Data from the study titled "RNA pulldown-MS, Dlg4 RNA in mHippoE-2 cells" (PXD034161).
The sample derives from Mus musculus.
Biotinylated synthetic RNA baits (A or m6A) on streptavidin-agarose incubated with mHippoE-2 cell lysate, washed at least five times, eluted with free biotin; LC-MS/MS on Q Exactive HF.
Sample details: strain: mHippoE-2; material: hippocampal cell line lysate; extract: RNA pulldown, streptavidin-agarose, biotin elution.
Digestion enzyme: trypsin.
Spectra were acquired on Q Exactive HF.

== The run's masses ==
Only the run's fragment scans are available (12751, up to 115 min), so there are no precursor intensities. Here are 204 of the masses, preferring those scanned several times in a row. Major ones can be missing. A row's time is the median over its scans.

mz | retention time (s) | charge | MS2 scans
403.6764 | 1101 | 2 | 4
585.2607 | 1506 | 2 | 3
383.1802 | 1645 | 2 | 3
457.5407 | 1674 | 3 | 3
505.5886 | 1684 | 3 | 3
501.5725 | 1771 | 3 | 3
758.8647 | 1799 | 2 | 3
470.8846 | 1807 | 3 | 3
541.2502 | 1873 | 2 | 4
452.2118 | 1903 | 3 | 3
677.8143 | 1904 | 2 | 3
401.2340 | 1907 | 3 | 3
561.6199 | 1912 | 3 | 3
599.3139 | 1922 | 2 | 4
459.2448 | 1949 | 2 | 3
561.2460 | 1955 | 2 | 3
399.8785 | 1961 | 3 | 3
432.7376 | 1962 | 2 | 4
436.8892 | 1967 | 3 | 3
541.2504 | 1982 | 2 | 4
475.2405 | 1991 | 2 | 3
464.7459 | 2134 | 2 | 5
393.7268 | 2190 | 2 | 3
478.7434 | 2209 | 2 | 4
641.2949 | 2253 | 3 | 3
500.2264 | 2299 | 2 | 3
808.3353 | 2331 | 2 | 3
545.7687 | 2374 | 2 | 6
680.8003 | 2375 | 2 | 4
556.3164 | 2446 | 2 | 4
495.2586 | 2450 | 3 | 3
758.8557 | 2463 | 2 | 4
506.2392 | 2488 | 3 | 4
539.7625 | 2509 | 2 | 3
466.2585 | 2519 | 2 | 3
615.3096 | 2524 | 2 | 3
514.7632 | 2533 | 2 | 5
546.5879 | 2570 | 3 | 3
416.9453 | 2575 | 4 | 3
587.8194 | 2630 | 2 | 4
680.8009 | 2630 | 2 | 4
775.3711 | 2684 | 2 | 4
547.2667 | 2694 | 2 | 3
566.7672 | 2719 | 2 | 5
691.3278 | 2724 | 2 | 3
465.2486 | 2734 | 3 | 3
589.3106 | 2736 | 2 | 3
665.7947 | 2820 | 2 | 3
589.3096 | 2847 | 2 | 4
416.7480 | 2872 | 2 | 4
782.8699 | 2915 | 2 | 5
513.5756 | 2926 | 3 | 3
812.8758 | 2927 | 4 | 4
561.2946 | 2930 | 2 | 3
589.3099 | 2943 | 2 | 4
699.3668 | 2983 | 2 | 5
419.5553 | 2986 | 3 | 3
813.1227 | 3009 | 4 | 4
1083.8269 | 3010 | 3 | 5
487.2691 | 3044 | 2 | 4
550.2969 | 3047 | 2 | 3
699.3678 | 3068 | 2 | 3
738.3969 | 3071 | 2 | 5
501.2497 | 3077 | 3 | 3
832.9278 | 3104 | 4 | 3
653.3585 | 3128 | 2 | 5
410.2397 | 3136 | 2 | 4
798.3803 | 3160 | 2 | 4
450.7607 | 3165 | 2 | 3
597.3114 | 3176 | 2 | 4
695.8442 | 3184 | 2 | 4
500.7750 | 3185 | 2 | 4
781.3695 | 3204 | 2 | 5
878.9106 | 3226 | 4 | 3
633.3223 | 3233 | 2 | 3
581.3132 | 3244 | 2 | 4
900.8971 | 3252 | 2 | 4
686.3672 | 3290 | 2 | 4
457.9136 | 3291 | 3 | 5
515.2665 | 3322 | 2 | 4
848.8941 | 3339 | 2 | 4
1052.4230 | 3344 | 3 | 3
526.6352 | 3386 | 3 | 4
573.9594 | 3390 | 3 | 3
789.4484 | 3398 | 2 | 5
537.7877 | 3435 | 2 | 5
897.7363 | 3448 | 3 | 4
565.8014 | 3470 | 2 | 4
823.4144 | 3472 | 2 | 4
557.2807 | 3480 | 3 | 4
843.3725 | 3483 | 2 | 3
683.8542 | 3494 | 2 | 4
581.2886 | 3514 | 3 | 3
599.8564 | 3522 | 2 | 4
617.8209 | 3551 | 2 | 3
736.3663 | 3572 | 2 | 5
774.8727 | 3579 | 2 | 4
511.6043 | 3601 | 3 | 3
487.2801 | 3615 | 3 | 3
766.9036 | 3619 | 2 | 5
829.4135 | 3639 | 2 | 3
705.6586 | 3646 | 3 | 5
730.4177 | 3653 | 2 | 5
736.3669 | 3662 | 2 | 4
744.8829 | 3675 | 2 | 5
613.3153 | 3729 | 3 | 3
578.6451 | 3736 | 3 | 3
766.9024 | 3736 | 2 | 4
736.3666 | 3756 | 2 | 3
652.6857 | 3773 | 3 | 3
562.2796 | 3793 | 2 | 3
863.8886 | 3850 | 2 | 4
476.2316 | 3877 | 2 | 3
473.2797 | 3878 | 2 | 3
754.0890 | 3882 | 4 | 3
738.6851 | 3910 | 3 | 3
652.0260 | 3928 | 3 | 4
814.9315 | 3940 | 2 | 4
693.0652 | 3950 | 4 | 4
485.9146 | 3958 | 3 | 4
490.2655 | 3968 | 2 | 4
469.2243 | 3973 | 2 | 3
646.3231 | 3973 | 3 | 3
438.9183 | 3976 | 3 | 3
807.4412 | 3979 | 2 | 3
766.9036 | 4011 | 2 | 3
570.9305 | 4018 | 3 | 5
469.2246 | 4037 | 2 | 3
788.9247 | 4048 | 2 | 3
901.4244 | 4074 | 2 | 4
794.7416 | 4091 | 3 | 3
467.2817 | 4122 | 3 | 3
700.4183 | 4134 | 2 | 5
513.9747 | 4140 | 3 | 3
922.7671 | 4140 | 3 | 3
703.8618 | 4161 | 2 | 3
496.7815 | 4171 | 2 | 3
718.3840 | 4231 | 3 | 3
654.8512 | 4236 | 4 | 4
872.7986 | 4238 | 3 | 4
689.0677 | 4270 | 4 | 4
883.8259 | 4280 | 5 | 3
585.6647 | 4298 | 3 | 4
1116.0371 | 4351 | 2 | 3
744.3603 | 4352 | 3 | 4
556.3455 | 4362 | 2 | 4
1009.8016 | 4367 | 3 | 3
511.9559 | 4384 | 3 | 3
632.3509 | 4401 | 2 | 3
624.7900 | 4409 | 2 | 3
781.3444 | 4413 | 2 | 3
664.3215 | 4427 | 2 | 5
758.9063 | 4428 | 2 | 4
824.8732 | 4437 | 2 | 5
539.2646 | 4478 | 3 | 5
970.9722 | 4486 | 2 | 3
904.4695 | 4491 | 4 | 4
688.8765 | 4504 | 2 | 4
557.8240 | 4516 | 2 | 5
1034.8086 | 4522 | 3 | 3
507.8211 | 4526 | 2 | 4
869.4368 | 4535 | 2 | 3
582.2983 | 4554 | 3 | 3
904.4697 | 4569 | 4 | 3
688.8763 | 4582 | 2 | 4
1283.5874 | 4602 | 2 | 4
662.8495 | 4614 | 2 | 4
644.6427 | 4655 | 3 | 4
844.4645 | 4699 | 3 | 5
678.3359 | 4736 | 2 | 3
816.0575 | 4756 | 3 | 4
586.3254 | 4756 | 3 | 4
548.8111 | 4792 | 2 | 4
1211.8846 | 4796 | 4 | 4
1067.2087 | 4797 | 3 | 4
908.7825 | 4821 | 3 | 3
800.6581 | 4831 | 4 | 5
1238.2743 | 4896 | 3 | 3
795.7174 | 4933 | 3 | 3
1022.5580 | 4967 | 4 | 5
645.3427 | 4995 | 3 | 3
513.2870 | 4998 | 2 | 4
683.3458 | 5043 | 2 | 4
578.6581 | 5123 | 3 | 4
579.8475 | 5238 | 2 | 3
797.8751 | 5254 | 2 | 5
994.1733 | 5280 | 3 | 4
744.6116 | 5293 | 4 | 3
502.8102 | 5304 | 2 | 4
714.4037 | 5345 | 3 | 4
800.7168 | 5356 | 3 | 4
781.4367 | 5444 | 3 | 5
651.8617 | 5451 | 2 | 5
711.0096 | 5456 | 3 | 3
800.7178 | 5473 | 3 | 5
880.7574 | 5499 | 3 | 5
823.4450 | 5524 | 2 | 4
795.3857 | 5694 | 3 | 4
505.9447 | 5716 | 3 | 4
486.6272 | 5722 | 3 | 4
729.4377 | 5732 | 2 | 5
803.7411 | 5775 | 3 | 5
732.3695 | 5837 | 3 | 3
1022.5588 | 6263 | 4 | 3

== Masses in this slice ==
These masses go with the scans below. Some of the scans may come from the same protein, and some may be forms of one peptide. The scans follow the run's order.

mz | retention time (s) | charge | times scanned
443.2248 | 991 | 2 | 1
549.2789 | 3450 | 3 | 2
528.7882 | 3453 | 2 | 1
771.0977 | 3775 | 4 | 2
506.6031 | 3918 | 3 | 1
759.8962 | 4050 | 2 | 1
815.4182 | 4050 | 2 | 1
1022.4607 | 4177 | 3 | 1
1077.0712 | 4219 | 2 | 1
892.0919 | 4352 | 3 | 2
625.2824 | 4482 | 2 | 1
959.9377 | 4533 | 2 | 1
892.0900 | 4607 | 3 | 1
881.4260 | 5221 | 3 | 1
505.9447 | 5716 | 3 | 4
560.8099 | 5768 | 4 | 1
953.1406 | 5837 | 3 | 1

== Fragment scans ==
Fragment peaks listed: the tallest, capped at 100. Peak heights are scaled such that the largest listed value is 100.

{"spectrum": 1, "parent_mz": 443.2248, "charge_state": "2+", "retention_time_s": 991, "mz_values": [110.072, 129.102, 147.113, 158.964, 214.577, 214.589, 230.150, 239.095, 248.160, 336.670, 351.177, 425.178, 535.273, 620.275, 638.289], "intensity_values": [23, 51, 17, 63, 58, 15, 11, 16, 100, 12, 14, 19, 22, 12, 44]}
Putative peptide: GGVHTADTK, probability 99%
Fragment assignments:
248.160 → y2
129.102 → y1-H2O
638.289 → b7
110.072 → immonium H
535.273 → y5
425.178 → int. HTAD
147.113 → y1
351.177 → b4
336.670 → y6 2+
620.275 → b7-H2O
230.150 → y2-H2O

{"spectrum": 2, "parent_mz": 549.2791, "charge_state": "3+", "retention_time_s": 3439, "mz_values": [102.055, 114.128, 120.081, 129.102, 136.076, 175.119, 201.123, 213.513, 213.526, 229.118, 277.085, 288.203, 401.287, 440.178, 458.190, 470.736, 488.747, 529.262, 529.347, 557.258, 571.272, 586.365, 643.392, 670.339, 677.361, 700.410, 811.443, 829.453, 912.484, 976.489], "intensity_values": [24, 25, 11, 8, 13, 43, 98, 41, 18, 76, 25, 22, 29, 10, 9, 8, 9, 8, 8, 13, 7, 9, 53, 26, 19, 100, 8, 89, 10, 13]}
Putative peptide: VEVDGGIM[Oxidation]EGGGQILR, probability 99%
Fragment assignments:
700.410 → y7
201.123 → a2
829.453 → y8
229.118 → b2
643.392 → y6
175.119 → y1
401.287 → y3
670.339 → b7
277.085 → int. M[Oxidation]E
102.055 → immonium E
288.203 → y2
557.258 → b6
976.489 → y9
912.484 → y9-CH4SO
586.365 → y5
488.747 → y9 2+
529.347 → y4
811.443 → y8-H2O
529.262 → a6

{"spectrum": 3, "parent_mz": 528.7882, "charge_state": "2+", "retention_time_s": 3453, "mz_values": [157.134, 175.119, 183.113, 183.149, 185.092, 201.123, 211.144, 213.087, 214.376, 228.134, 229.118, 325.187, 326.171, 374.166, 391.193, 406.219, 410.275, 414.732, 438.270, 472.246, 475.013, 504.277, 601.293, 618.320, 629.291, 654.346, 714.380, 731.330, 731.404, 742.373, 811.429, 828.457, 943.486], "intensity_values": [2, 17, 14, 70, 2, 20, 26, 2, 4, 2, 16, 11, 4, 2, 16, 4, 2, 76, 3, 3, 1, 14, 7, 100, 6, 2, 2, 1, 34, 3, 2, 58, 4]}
Putative peptide: LDPINLTDR, probability 99%
Fragment assignments:
618.320 → y5
414.732 → y7 2+
183.149 → int. PI-CO
828.457 → y7
731.404 → y6
211.144 → int. PI
201.123 → a2
175.119 → y1
229.118 → b2
391.193 → y3
504.277 → y4
325.187 → int. PIN
601.293 → y5-NH3
943.486 → y8
406.219 → y7-NH3 2+
326.171 → b3
438.270 → int. PINL
472.246 → y8 2+
185.092 → int. DP-CO
374.166 → y3-NH3
213.087 → int. DP
654.346 → int. PINLTD
714.380 → y6-NH3
811.429 → y7-NH3
228.134 → int. IN

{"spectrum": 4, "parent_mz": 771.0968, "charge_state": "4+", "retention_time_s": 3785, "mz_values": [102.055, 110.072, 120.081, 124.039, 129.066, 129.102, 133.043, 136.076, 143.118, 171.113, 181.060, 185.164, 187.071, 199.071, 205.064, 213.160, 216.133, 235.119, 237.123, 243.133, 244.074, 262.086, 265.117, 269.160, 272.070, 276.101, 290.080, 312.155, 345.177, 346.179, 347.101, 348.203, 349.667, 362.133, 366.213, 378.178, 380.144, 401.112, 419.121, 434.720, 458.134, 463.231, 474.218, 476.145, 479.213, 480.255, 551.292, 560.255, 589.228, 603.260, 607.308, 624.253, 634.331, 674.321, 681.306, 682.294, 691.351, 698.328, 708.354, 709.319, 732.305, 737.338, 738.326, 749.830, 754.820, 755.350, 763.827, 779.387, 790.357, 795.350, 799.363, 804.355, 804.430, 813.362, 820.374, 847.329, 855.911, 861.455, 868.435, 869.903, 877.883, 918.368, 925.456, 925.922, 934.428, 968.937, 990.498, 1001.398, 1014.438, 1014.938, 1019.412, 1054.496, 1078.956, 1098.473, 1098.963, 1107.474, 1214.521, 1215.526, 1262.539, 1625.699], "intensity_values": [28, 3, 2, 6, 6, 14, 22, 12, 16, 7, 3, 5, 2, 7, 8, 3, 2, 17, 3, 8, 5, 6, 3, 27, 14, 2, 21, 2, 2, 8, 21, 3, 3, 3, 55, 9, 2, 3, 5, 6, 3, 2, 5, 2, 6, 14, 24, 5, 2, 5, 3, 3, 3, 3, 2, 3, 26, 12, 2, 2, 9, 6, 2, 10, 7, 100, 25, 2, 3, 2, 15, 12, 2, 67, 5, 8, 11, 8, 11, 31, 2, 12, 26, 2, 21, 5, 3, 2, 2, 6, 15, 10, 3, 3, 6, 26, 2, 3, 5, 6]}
Putative peptide: KSEEEEDATKDTYVIEC[Carbamidomethyl]EGIGM[Oxidation]ANPHL, probability 99%
Fragment assignments:
755.350 → y7
813.362 → b14 2+
366.213 → y3
869.903 → b15 2+
102.055 → immonium E
269.160 → y2
1107.474 → b19 2+
925.456 → y9
691.351 → y7-CH4SO
763.827 → b13 2+
551.292 → y5
133.043 → immonium C(cam)
347.101 → int. C[Carbamidomethyl]EG
934.428 → b16 2+
290.080 → int. EC[Carbamidomethyl]
235.119 → int. PH
143.118 → int. GI-CO
1019.412 → b9
480.255 → y4
272.070 → int. EC[Carbamidomethyl]-H2O
698.328 → y6
136.076 → immonium Y
918.368 → b8
804.355 → b14-H2O 2+
868.435 → y8
1054.496 → y10
378.178 → y7 2+
732.305 → b6
205.064 → int. GM[Oxidation]
847.329 → b7
861.455 → y9-CH4SO
346.179 → y7-CH4SO 2+
243.133 → int. IE
171.113 → int. GI
754.820 → b13-H2O 2+
262.086 → int. EC[Carbamidomethyl]-CO
1098.963 → b19-NH3 2+
479.213 → int. DTYV
434.720 → y8 2+
419.121 → int. EC[Carbamidomethyl]E
603.260 → b5
185.164 → int. VI-CO
1262.539 → b11
474.218 → b4
682.294 → b12 2+
348.203 → y3-H2O
265.117 → int. TY
1098.473 → b19-H2O 2+
237.123 → int. TY-CO
1215.526 → y11 M+1
634.331 → y6-CH4SO
349.667 → y6 2+
990.498 → y10-CH4SO
1078.956 → b18 2+
110.072 → immonium H
362.133 → int. DTY-H2O
213.160 → int. VI
401.112 → int. EC[Carbamidomethyl]E-H2O
804.430 → y8-CH4SO
1014.438 → b17 2+
463.231 → y9 2+
681.306 → y6-NH3
1214.521 → y11
1001.398 → b9-H2O
738.326 → y7-NH3
476.145 → int. EC[Carbamidomethyl]EG
380.144 → int. DTY
276.101 → int. GM[Oxidation]A
795.350 → b21 3+
216.133 → b2
187.071 → int. DA
345.177 → b3

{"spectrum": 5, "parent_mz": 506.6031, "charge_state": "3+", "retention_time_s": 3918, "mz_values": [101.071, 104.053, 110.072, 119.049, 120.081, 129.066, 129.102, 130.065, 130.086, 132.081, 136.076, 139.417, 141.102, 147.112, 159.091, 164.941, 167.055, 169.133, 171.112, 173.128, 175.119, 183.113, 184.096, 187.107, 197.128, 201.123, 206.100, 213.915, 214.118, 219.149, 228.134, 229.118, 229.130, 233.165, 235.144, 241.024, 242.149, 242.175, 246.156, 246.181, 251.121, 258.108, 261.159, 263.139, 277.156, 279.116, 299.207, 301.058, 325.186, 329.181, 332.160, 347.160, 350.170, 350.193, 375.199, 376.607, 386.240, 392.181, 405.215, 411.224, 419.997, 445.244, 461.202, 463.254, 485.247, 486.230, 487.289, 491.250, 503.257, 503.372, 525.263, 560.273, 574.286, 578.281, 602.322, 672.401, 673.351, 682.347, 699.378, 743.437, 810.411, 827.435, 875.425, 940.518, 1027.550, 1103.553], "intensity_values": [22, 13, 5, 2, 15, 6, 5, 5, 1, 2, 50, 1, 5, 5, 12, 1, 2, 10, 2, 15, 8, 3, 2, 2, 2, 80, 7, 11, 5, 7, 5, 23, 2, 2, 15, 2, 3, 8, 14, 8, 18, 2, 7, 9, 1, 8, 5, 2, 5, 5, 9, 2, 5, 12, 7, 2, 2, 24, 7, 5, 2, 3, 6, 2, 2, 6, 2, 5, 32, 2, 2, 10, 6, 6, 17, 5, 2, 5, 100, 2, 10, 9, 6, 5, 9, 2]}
Putative peptide: DLYVSIQPVQEAR, probability 99%
Fragment assignments:
699.378 → y6
201.123 → a2
136.076 → immonium Y
503.257 → y4
392.181 → b3
229.118 → b2
101.071 → immonium Q
602.322 → y5
235.144 → int. YV-CO
246.156 → y2
350.193 → y6 2+
169.133 → int. PV-CO
810.411 → y7-NH3
560.273 → b5-H2O
332.160 → int. YVS-H2O
1027.550 → y9
827.435 → y7
263.139 → int. YV
175.119 → y1
405.215 → y7-H2O 2+
375.199 → y3
578.281 → b5
486.230 → y4-NH3
350.170 → int. YVS
491.250 → b4
325.186 → int. QPV
329.181 → int. SIQ
228.134 → int. VQ
682.347 → y6-NH3
940.518 → y8
242.149 → int. IQ
197.128 → int. PV
229.130 → y2-NH3
485.247 → y4-H2O
187.107 → int. VS
463.254 → a4
673.351 → b6-H2O
258.108 → int. QE
525.263 → int. PVQEA
277.156 → int. LY

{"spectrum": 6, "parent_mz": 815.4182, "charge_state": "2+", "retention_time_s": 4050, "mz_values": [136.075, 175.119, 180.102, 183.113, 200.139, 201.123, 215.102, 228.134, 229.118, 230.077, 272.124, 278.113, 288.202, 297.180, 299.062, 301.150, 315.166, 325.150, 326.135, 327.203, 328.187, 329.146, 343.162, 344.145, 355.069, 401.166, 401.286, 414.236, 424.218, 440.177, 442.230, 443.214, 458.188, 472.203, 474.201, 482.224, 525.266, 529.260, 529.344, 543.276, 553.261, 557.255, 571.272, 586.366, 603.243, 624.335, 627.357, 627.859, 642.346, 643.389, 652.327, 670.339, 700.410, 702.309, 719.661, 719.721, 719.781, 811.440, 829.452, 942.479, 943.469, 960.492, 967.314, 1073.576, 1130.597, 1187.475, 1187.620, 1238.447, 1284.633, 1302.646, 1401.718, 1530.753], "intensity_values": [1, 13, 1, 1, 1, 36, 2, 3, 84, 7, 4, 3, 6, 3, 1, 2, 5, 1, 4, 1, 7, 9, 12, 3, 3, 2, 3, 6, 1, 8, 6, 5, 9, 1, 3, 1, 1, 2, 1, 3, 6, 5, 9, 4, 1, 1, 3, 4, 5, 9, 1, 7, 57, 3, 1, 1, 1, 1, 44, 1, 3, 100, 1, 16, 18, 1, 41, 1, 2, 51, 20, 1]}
Against scan 2, the neutral mass is about 15.99 Da lighter. Recurring here: that scan's y1, y2, y3, y4, y5, y6, y7 and y8. Shifted by that mass: that scan's y9 to 960.492.
Putative peptide: VEVDGGIMEGGGQILR, probability 99%
Fragment assignments:
960.492 → y9
229.118 → b2
700.410 → y7
1302.646 → y13
829.452 → y8
1187.620 → y12
201.123 → a2
1401.718 → y14
1130.597 → y11
1073.576 → y10
175.119 → y1
343.162 → int. DGGI
329.146 → int. VDGG
643.389 → y6
328.187 → b3
230.077 → int. DGG
670.339 → b7
288.202 → y2
557.255 → b6
642.346 → a7
443.214 → b4
586.366 → y5
326.135 → int. EVD-H2O
272.124 → int. VDG
344.145 → int. EVD
228.134 → int. GGI
943.469 → y9-NH3
401.286 → y3
215.102 → int. VD
1284.633 → y13-H2O
529.260 → a6
401.166 → int. EVDG
1530.753 → y15
811.440 → y8-H2O
482.224 → b5-H2O
942.479 → y9-H2O
652.327 → b7-H2O
529.344 → y4

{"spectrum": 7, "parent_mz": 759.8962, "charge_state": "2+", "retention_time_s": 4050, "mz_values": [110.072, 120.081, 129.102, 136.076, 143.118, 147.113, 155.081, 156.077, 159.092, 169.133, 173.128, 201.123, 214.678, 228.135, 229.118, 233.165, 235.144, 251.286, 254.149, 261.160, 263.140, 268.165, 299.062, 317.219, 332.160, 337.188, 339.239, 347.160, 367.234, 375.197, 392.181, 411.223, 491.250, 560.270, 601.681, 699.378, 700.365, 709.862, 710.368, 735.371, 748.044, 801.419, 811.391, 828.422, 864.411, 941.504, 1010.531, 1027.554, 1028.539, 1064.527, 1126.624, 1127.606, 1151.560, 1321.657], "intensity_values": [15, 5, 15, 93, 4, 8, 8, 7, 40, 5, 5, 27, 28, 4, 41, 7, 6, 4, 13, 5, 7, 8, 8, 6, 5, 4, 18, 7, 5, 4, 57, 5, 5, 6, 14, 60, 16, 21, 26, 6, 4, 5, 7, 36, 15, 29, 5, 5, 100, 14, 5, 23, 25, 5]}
Putative peptide: DLYVSIQ[Deamidated]PVQEAR, probability 50% or DLYVSIQPVQ[Deamidated]EAR, probability 45%
Fragment assignments for the first candidate:
1028.539 → y9
136.076 → immonium Y
699.378 → y6
392.181 → b3
229.118 → b2
828.422 → y7
941.504 → y8
201.123 → a2
1127.606 → y10
263.140 → int. YV
811.391 → y7-NH3
235.144 → int. YV-CO
560.270 → b5-H2O
491.250 → b4
1010.531 → y9-H2O
375.197 → y3
228.135 → int. VQ

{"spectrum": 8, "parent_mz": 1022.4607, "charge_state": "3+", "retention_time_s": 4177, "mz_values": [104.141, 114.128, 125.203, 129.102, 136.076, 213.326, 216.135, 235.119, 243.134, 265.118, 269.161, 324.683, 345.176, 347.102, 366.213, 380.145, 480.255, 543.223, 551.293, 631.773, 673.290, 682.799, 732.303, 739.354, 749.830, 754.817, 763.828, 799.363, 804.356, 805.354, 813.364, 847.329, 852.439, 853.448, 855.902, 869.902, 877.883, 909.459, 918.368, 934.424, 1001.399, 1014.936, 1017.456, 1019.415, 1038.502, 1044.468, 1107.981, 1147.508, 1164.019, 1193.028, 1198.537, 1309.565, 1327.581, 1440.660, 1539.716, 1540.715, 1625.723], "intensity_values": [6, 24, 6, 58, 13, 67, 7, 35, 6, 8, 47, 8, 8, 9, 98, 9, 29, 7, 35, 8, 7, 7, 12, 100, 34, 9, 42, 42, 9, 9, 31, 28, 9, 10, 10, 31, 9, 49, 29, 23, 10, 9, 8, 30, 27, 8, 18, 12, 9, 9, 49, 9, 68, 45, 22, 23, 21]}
Compared with scan 4, this peptide measures about 16.00 Da lighter. Shared peaks include scan 4's b13 2+, b14 2+, b15 2+, b16 2+, y2, y3, y4 and y5. Moved by the same mass: scan 4's y7 to 739.354, y8 to 852.439, y9 to 909.459, y10 to 1038.502, y11 to 1198.537.
Putative peptide: KSEEEEDATKDTYVIEC[Carbamidomethyl]EGIGMANPHL, probability 99%
Fragment assignments:
739.354 → y7
366.213 → y3
1327.581 → y12
909.459 → y9
1198.537 → y11
269.161 → y2
1440.660 → y13
763.828 → b13 2+
551.293 → y5
235.119 → int. PH
869.902 → b15 2+
813.364 → b14 2+
1019.415 → b9
480.255 → y4
918.368 → b8
847.329 → b7
1038.502 → y10
1540.715 → y14 M+1
934.424 → b16 2+
1539.716 → y14
1625.723 → b14
136.076 → immonium Y
1147.508 → b10
732.303 → b6
1001.399 → b9-H2O
380.145 → int. DTY
1309.565 → y12-H2O
1164.019 → b20 2+
754.817 → b13-H2O 2+
852.439 → y8
347.102 → int. C[Carbamidomethyl]EG
804.356 → b14-H2O 2+
265.118 → int. TY
631.773 → b11 2+
345.176 → b3
673.290 → b12-H2O 2+
216.135 → b2
243.134 → int. IE

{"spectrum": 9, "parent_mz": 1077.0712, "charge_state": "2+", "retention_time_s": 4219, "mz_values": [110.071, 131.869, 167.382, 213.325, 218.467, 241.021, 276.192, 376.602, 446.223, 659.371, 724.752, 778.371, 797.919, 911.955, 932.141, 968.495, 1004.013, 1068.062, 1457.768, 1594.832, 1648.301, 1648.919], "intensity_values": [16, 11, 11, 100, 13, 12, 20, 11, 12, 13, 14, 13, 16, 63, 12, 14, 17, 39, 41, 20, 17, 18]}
Putative peptide: TGSVTLHTQTAIHFAEQLAK, probability 90%
Fragment assignments:
911.955 → b17 2+
1457.768 → y13
1068.062 → precursor-H2O 2+
1594.832 → y14
1004.013 → b19 2+
110.071 → immonium H
797.919 → y14 2+
968.495 → b18 2+
659.371 → y6
446.223 → b5

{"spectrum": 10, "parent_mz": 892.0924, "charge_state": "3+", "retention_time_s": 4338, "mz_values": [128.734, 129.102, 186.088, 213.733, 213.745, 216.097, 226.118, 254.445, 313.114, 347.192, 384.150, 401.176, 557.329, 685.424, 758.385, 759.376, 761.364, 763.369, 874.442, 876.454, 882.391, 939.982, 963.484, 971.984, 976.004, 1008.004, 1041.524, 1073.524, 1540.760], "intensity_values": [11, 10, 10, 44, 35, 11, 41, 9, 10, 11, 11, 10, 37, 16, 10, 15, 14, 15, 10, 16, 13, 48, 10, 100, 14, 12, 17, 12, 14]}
Putative peptide: GGTNAEMAPQIDYTM[Oxidation]M[Oxidation]VFKPIAEK, probability 90%
Fragment assignments:
971.984 → y16 2+
939.982 → y16-CH4SO 2+
557.329 → y5
685.424 → y6
1540.760 → y13-CH4SO
347.192 → y3
216.097 → b3
384.150 → b5-NH3
129.102 → y1-H2O
401.176 → b5
313.114 → b4-NH3

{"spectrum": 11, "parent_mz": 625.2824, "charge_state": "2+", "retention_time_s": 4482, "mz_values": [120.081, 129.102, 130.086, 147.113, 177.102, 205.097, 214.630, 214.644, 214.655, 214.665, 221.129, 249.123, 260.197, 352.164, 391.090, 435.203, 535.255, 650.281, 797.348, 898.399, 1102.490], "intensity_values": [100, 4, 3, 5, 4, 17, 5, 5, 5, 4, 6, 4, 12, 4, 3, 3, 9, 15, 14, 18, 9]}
Putative peptide: FGFTFN[Deamidated]C[Carbamidomethyl]DIK, probability 99%
Fragment assignments:
120.081 → immonium F
898.399 → y7
205.097 → b2
650.281 → y5
797.348 → y6
260.197 → y2
1102.490 → y9
535.255 → y4
221.129 → int. FT-CO
147.113 → y1
177.102 → a2
129.102 → y1-H2O
249.123 → int. FT
352.164 → b3
130.086 → y1-NH3
391.090 → int. N[Deamidated]C[Carbamidomethyl]D
435.203 → b4-H2O

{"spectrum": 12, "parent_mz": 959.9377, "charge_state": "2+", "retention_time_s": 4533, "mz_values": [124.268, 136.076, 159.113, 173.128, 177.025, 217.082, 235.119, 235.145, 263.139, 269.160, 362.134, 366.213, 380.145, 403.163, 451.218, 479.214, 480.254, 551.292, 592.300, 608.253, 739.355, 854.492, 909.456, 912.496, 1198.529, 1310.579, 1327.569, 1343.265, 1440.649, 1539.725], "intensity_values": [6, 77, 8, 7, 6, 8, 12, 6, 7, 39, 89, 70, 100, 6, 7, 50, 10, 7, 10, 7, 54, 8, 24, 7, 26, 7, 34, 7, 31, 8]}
Relative to scan 8, this peptide measures about 1146.50 Da lighter. Recurring here: scan 8's y4, y5, y7, y9, y11, y12, y13 and y14. Shifted by that mass: that scan's b14 to 479.214 (b4 here).
Putative peptide: DTYVIEC[Carbamidomethyl]EGIGMANPHL, probability 99%
Fragment assignments:
380.145 → b3
362.134 → b3-H2O
136.076 → immonium Y
366.213 → y3
739.355 → y7
479.214 → b4
269.160 → y2
1327.569 → y12
1440.649 → y13
1198.529 → y11
909.456 → y9
235.119 → int. PH
480.254 → y4
592.300 → b5
217.082 → b2
1539.725 → y14
551.292 → y5
451.218 → a4
263.139 → int. YV
403.163 → int. IEC[Carbamidomethyl]
235.145 → int. YV-CO

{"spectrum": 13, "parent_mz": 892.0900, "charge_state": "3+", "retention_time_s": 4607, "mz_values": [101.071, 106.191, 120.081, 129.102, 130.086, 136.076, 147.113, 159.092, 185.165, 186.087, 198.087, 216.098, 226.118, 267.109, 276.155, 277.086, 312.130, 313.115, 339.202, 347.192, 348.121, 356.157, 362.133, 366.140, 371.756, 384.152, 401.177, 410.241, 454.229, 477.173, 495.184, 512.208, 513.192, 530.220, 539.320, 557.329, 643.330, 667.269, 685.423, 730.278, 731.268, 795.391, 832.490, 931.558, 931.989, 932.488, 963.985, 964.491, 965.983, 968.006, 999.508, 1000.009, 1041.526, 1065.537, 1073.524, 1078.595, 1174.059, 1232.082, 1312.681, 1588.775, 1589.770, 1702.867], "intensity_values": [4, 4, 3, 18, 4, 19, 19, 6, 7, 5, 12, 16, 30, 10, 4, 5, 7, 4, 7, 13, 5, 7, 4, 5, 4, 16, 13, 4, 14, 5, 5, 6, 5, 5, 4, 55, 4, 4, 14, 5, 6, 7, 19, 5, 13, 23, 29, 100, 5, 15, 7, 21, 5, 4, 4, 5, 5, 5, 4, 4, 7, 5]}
Same precursor as scan 10, but 4 min later. A modification may sit on another residue here, which would move the fragments between the two sites. The peaks in common include scan 10's b3, b5, y3, y5 and y6.
Putative peptide: GGTNAEM[Oxidation]APQIDYTMM[Oxidation]VFKPIAEK, probability 95% or GGTNAEM[Oxidation]APQIDYTM[Oxidation]MVFKPIAEK, probability 5%
Fragment assignments for the first candidate:
557.329 → y5
226.118 → int. PQ
963.985 → y16 2+
932.488 → y16-CH4SO 2+ M+1
832.490 → y7
147.113 → y1
136.076 → immonium Y
129.102 → y1-H2O
216.098 → b3
384.152 → b5-NH3
454.229 → int. PQID
685.423 → y6
347.192 → y3
401.177 → b5
931.989 → y16-CH4SO 2+
198.087 → b3-H2O
339.202 → int. PQI
999.508 → y17 2+
312.130 → b4-H2O
1589.770 → y13 M+1
731.268 → b8-NH3
512.208 → b6-H2O
513.192 → b6-NH3
730.278 → b8-H2O
1078.595 → y9
186.087 → int. NA
277.086 → int. EM[Oxidation]
348.121 → int. AEM[Oxidation]
931.558 → y8
530.220 → b6
130.086 → y1-NH3
539.320 → y5-H2O
313.115 → b4-NH3
101.071 → immonium Q
1588.775 → y13
410.241 → int. APQI
276.155 → y2
120.081 → immonium F

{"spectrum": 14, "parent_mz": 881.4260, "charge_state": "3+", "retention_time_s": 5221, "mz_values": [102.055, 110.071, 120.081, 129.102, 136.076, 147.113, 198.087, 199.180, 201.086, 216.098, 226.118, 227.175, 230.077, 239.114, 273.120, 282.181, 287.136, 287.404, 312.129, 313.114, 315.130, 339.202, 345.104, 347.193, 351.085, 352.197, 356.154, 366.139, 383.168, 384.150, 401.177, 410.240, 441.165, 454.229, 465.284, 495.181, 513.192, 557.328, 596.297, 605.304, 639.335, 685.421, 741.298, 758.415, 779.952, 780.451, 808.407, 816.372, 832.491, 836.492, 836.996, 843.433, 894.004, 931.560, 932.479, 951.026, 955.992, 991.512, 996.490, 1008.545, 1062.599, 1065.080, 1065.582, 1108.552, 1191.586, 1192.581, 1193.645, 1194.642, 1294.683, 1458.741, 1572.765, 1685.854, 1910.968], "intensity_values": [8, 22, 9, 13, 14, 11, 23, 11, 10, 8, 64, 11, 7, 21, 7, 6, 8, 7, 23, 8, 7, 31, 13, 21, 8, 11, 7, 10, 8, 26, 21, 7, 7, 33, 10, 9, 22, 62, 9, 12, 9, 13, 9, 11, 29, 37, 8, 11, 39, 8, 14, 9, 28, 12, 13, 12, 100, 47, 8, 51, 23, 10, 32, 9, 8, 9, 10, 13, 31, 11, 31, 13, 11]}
Compared with scan 13, this peptide measures about 31.99 Da lighter. Shared peaks include scan 13's b3, b5, y1, y3, y5, y6, y7 and y8.
Putative peptide: GGTNAEMAPQIDYTMMVFKPIAEK, probability 99%
Fragment assignments:
955.992 → y16 2+
226.118 → int. PQ
557.328 → y5
991.512 → y17 2+
832.491 → y7
454.229 → int. PQID
1294.683 → y11
339.202 → int. PQI
1572.765 → y13
384.150 → b5-NH3
312.129 → b4-H2O
1062.599 → y9
198.087 → b3-H2O
513.192 → b6-NH3
347.193 → y3
401.177 → b5
136.076 → immonium Y
685.421 → y6
1194.642 → y10 M+1
129.102 → y1-H2O
1685.854 → y14
931.560 → y8
1910.968 → y16
147.113 → y1
1193.645 → y10
201.086 → int. AE
120.081 → immonium F
639.335 → y11-NH3 2+
843.433 → y14 2+
216.098 → b3
313.114 → b4-NH3
102.055 → immonium E
287.136 → int. TNA
383.168 → b5-H2O
273.120 → int. GTN
315.130 → int. NAE
410.240 → int. APQI
282.181 → int. PIA

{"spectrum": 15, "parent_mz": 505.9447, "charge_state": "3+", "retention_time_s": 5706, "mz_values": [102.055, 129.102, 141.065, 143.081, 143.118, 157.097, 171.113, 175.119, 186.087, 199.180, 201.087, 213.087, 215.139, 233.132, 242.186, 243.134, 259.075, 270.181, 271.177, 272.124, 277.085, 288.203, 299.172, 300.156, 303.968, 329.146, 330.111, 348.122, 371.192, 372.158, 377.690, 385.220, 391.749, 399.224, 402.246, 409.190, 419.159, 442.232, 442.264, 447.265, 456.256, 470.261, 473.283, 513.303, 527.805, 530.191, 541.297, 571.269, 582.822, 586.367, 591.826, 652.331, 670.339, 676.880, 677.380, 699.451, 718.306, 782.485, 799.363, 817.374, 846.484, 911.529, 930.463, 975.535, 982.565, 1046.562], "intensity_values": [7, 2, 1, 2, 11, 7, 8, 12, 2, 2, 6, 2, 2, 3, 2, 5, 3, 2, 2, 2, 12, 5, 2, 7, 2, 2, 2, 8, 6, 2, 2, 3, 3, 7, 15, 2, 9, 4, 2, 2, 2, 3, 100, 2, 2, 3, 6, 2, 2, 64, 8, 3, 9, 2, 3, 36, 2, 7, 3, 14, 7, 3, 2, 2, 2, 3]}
Putative peptide: VGIEAAEM[Oxidation]LLANLR, probability 99%
Fragment assignments:
473.283 → y4
586.367 → y5
699.451 → y6
402.246 → y3
817.374 → b8
277.085 → int. EM[Oxidation]
175.119 → y1
143.118 → int. GI-CO
670.339 → b7
419.159 → int. AAEM[Oxidation]
348.122 → int. AEM[Oxidation]
171.113 → int. GI
399.224 → b4
782.485 → y7-CH4SO
300.156 → int. GIE
157.097 → b2
846.484 → y7
102.055 → immonium E
371.192 → int. GIEA
541.297 → b6
201.087 → int. EA
243.134 → int. IE
288.203 → y2
1046.562 → y9
799.363 → b8-H2O
385.220 → y3-NH3
470.261 → b5
911.529 → y8-CH4SO
652.331 → b7-H2O
259.075 → int. EM[Oxidation]-H2O
442.264 → a5
930.463 → b9
982.565 → y9-CH4SO
330.111 → int. AEM[Oxidation]-H2O
129.102 → a2
272.124 → int. EAA
271.177 → y2-NH3
215.139 → int. IE-CO
299.172 → int. LAN
975.535 → y8
456.256 → y4-NH3
513.303 → a6
242.186 → a3
143.081 → int. AA
270.181 → b3
186.087 → int. AN

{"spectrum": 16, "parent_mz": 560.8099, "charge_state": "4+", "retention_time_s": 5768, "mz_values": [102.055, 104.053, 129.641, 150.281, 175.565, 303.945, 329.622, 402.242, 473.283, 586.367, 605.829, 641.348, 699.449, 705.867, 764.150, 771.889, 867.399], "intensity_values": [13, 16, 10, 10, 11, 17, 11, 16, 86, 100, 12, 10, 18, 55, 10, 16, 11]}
Compared with scan 15, this peptide measures about 724.40 Da heavier. The peaks in common include scan 15's y3, y4, y5 and y6.
Putative peptide: RGVNADKVGIEAAEMLLANLR, probability 90%
Fragment assignments:
586.367 → y5
473.283 → y4
705.867 → b14 2+
699.449 → y6
104.053 → immonium M
402.242 → y3
102.055 → immonium E
605.829 → b12 2+
641.348 → b13 2+

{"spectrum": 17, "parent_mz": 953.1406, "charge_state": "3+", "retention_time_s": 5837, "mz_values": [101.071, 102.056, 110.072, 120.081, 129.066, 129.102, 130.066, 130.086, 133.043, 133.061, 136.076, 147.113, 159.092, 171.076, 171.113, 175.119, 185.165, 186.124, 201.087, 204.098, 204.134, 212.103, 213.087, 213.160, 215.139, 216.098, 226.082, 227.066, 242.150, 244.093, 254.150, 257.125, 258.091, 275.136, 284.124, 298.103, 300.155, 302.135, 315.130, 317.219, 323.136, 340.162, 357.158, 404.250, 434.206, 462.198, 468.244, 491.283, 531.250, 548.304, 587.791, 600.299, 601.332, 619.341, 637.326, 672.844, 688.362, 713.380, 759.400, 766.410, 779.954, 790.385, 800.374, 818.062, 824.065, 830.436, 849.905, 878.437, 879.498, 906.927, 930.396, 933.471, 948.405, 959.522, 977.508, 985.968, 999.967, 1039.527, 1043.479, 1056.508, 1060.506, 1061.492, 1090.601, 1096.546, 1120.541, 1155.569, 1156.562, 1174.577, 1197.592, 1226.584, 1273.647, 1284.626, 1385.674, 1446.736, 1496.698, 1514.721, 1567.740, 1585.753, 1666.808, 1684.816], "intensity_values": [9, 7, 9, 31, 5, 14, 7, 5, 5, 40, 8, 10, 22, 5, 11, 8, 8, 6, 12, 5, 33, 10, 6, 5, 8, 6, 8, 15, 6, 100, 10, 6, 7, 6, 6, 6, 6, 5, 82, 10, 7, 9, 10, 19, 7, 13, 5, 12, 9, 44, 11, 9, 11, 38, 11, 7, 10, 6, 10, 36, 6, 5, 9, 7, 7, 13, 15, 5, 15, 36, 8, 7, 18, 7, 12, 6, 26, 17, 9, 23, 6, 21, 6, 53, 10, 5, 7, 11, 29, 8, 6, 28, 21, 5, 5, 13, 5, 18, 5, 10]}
Putative peptide: DQAFGNGSGIIIVAETSTGC[Carbamidomethyl]LFAGSSLGK, probability 99%
Fragment assignments:
244.093 → b2
315.130 → b3
1096.546 → y11
548.304 → y6
619.341 → y7
766.410 → y8
204.134 → y2
120.081 → immonium F
1197.592 → y12
1284.626 → y13
1385.674 → y14
404.250 → y4
1585.753 → y16
1039.527 → y10
227.066 → b2-NH3
879.498 → y9
129.102 → y1-H2O
1514.721 → y15
462.198 → b4
201.087 → int. AE
491.283 → y5
171.113 → int. GI
601.332 → y7-H2O
317.219 → y3
1684.816 → y17
147.113 → y1
101.071 → immonium Q
1043.479 → b11-NH3
226.082 → b2-H2O
930.396 → b10-NH3
185.165 → int. IV-CO
1156.562 → b12-NH3
434.206 → a4
102.056 → immonium E
300.155 → int. VAE
216.098 → a2
284.124 → int. AET-H2O
298.103 → b3-NH3
1060.506 → b11
186.124 → y2-H2O
213.160 → int. IV
129.066 → int. AG
302.135 → int. AET
1496.698 → y15-H2O
1567.740 → y16-H2O
130.086 → y1-NH3
133.043 → immonium C(cam)
1666.808 → y17-H2O

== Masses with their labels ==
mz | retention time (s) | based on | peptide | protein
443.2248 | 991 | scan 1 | GGVHTADTK | RtcA
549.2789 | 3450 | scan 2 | VEVDGGIM[Oxidation]EGGGQILR | RtcA
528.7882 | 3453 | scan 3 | LDPINLTDR | RtcA
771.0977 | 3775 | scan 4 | KSEEEEDATKDTYVIEC[Carbamidomethyl]EGIGM[Oxidation]ANPHL | RtcA
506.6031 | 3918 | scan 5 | DLYVSIQPVQEAR | RtcA
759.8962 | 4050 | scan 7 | DLYVSIQ[Deamidated]PVQEAR (site uncertain) | RtcA
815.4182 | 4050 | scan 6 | VEVDGGIMEGGGQILR | RtcA
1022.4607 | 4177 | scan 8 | KSEEEEDATKDTYVIEC[Carbamidomethyl]EGIGMANPHL | RtcA
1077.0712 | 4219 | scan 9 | TGSVTLHTQTAIHFAEQLAK | RtcA
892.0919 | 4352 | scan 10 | GGTNAEMAPQIDYTM[Oxidation]M[Oxidation]VFKPIAEK | RtcA
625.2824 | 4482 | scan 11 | FGFTFN[Deamidated]C[Carbamidomethyl]DIK | RtcA
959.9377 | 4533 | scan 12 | DTYVIEC[Carbamidomethyl]EGIGMANPHL | RtcA
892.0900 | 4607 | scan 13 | GGTNAEM[Oxidation]APQIDYTMM[Oxidation]VFKPIAEK (site uncertain) | RtcA
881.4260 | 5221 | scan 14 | GGTNAEMAPQIDYTMMVFKPIAEK | RtcA
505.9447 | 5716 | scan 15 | VGIEAAEM[Oxidation]LLANLR | RtcA
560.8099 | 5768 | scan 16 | RGVNADKVGIEAAEMLLANLR | RtcA
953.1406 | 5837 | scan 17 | DQAFGNGSGIIIVAETSTGC[Carbamidomethyl]LFAGSSLGK | RtcA

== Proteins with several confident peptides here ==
- Scans 1, 2, 3, 4, 5, 6, 7, 8, 9, 10, 11, 12, 13, 14, 15, 16 and 17: 12 peptides of RNA 3'-terminal phosphate cyclase (RtcA, Q9D7H3). These scans cover residues 6-21, 86-94, 123-156, 178-186, 224-286, 314-333 and 340-366 of its 366 residues.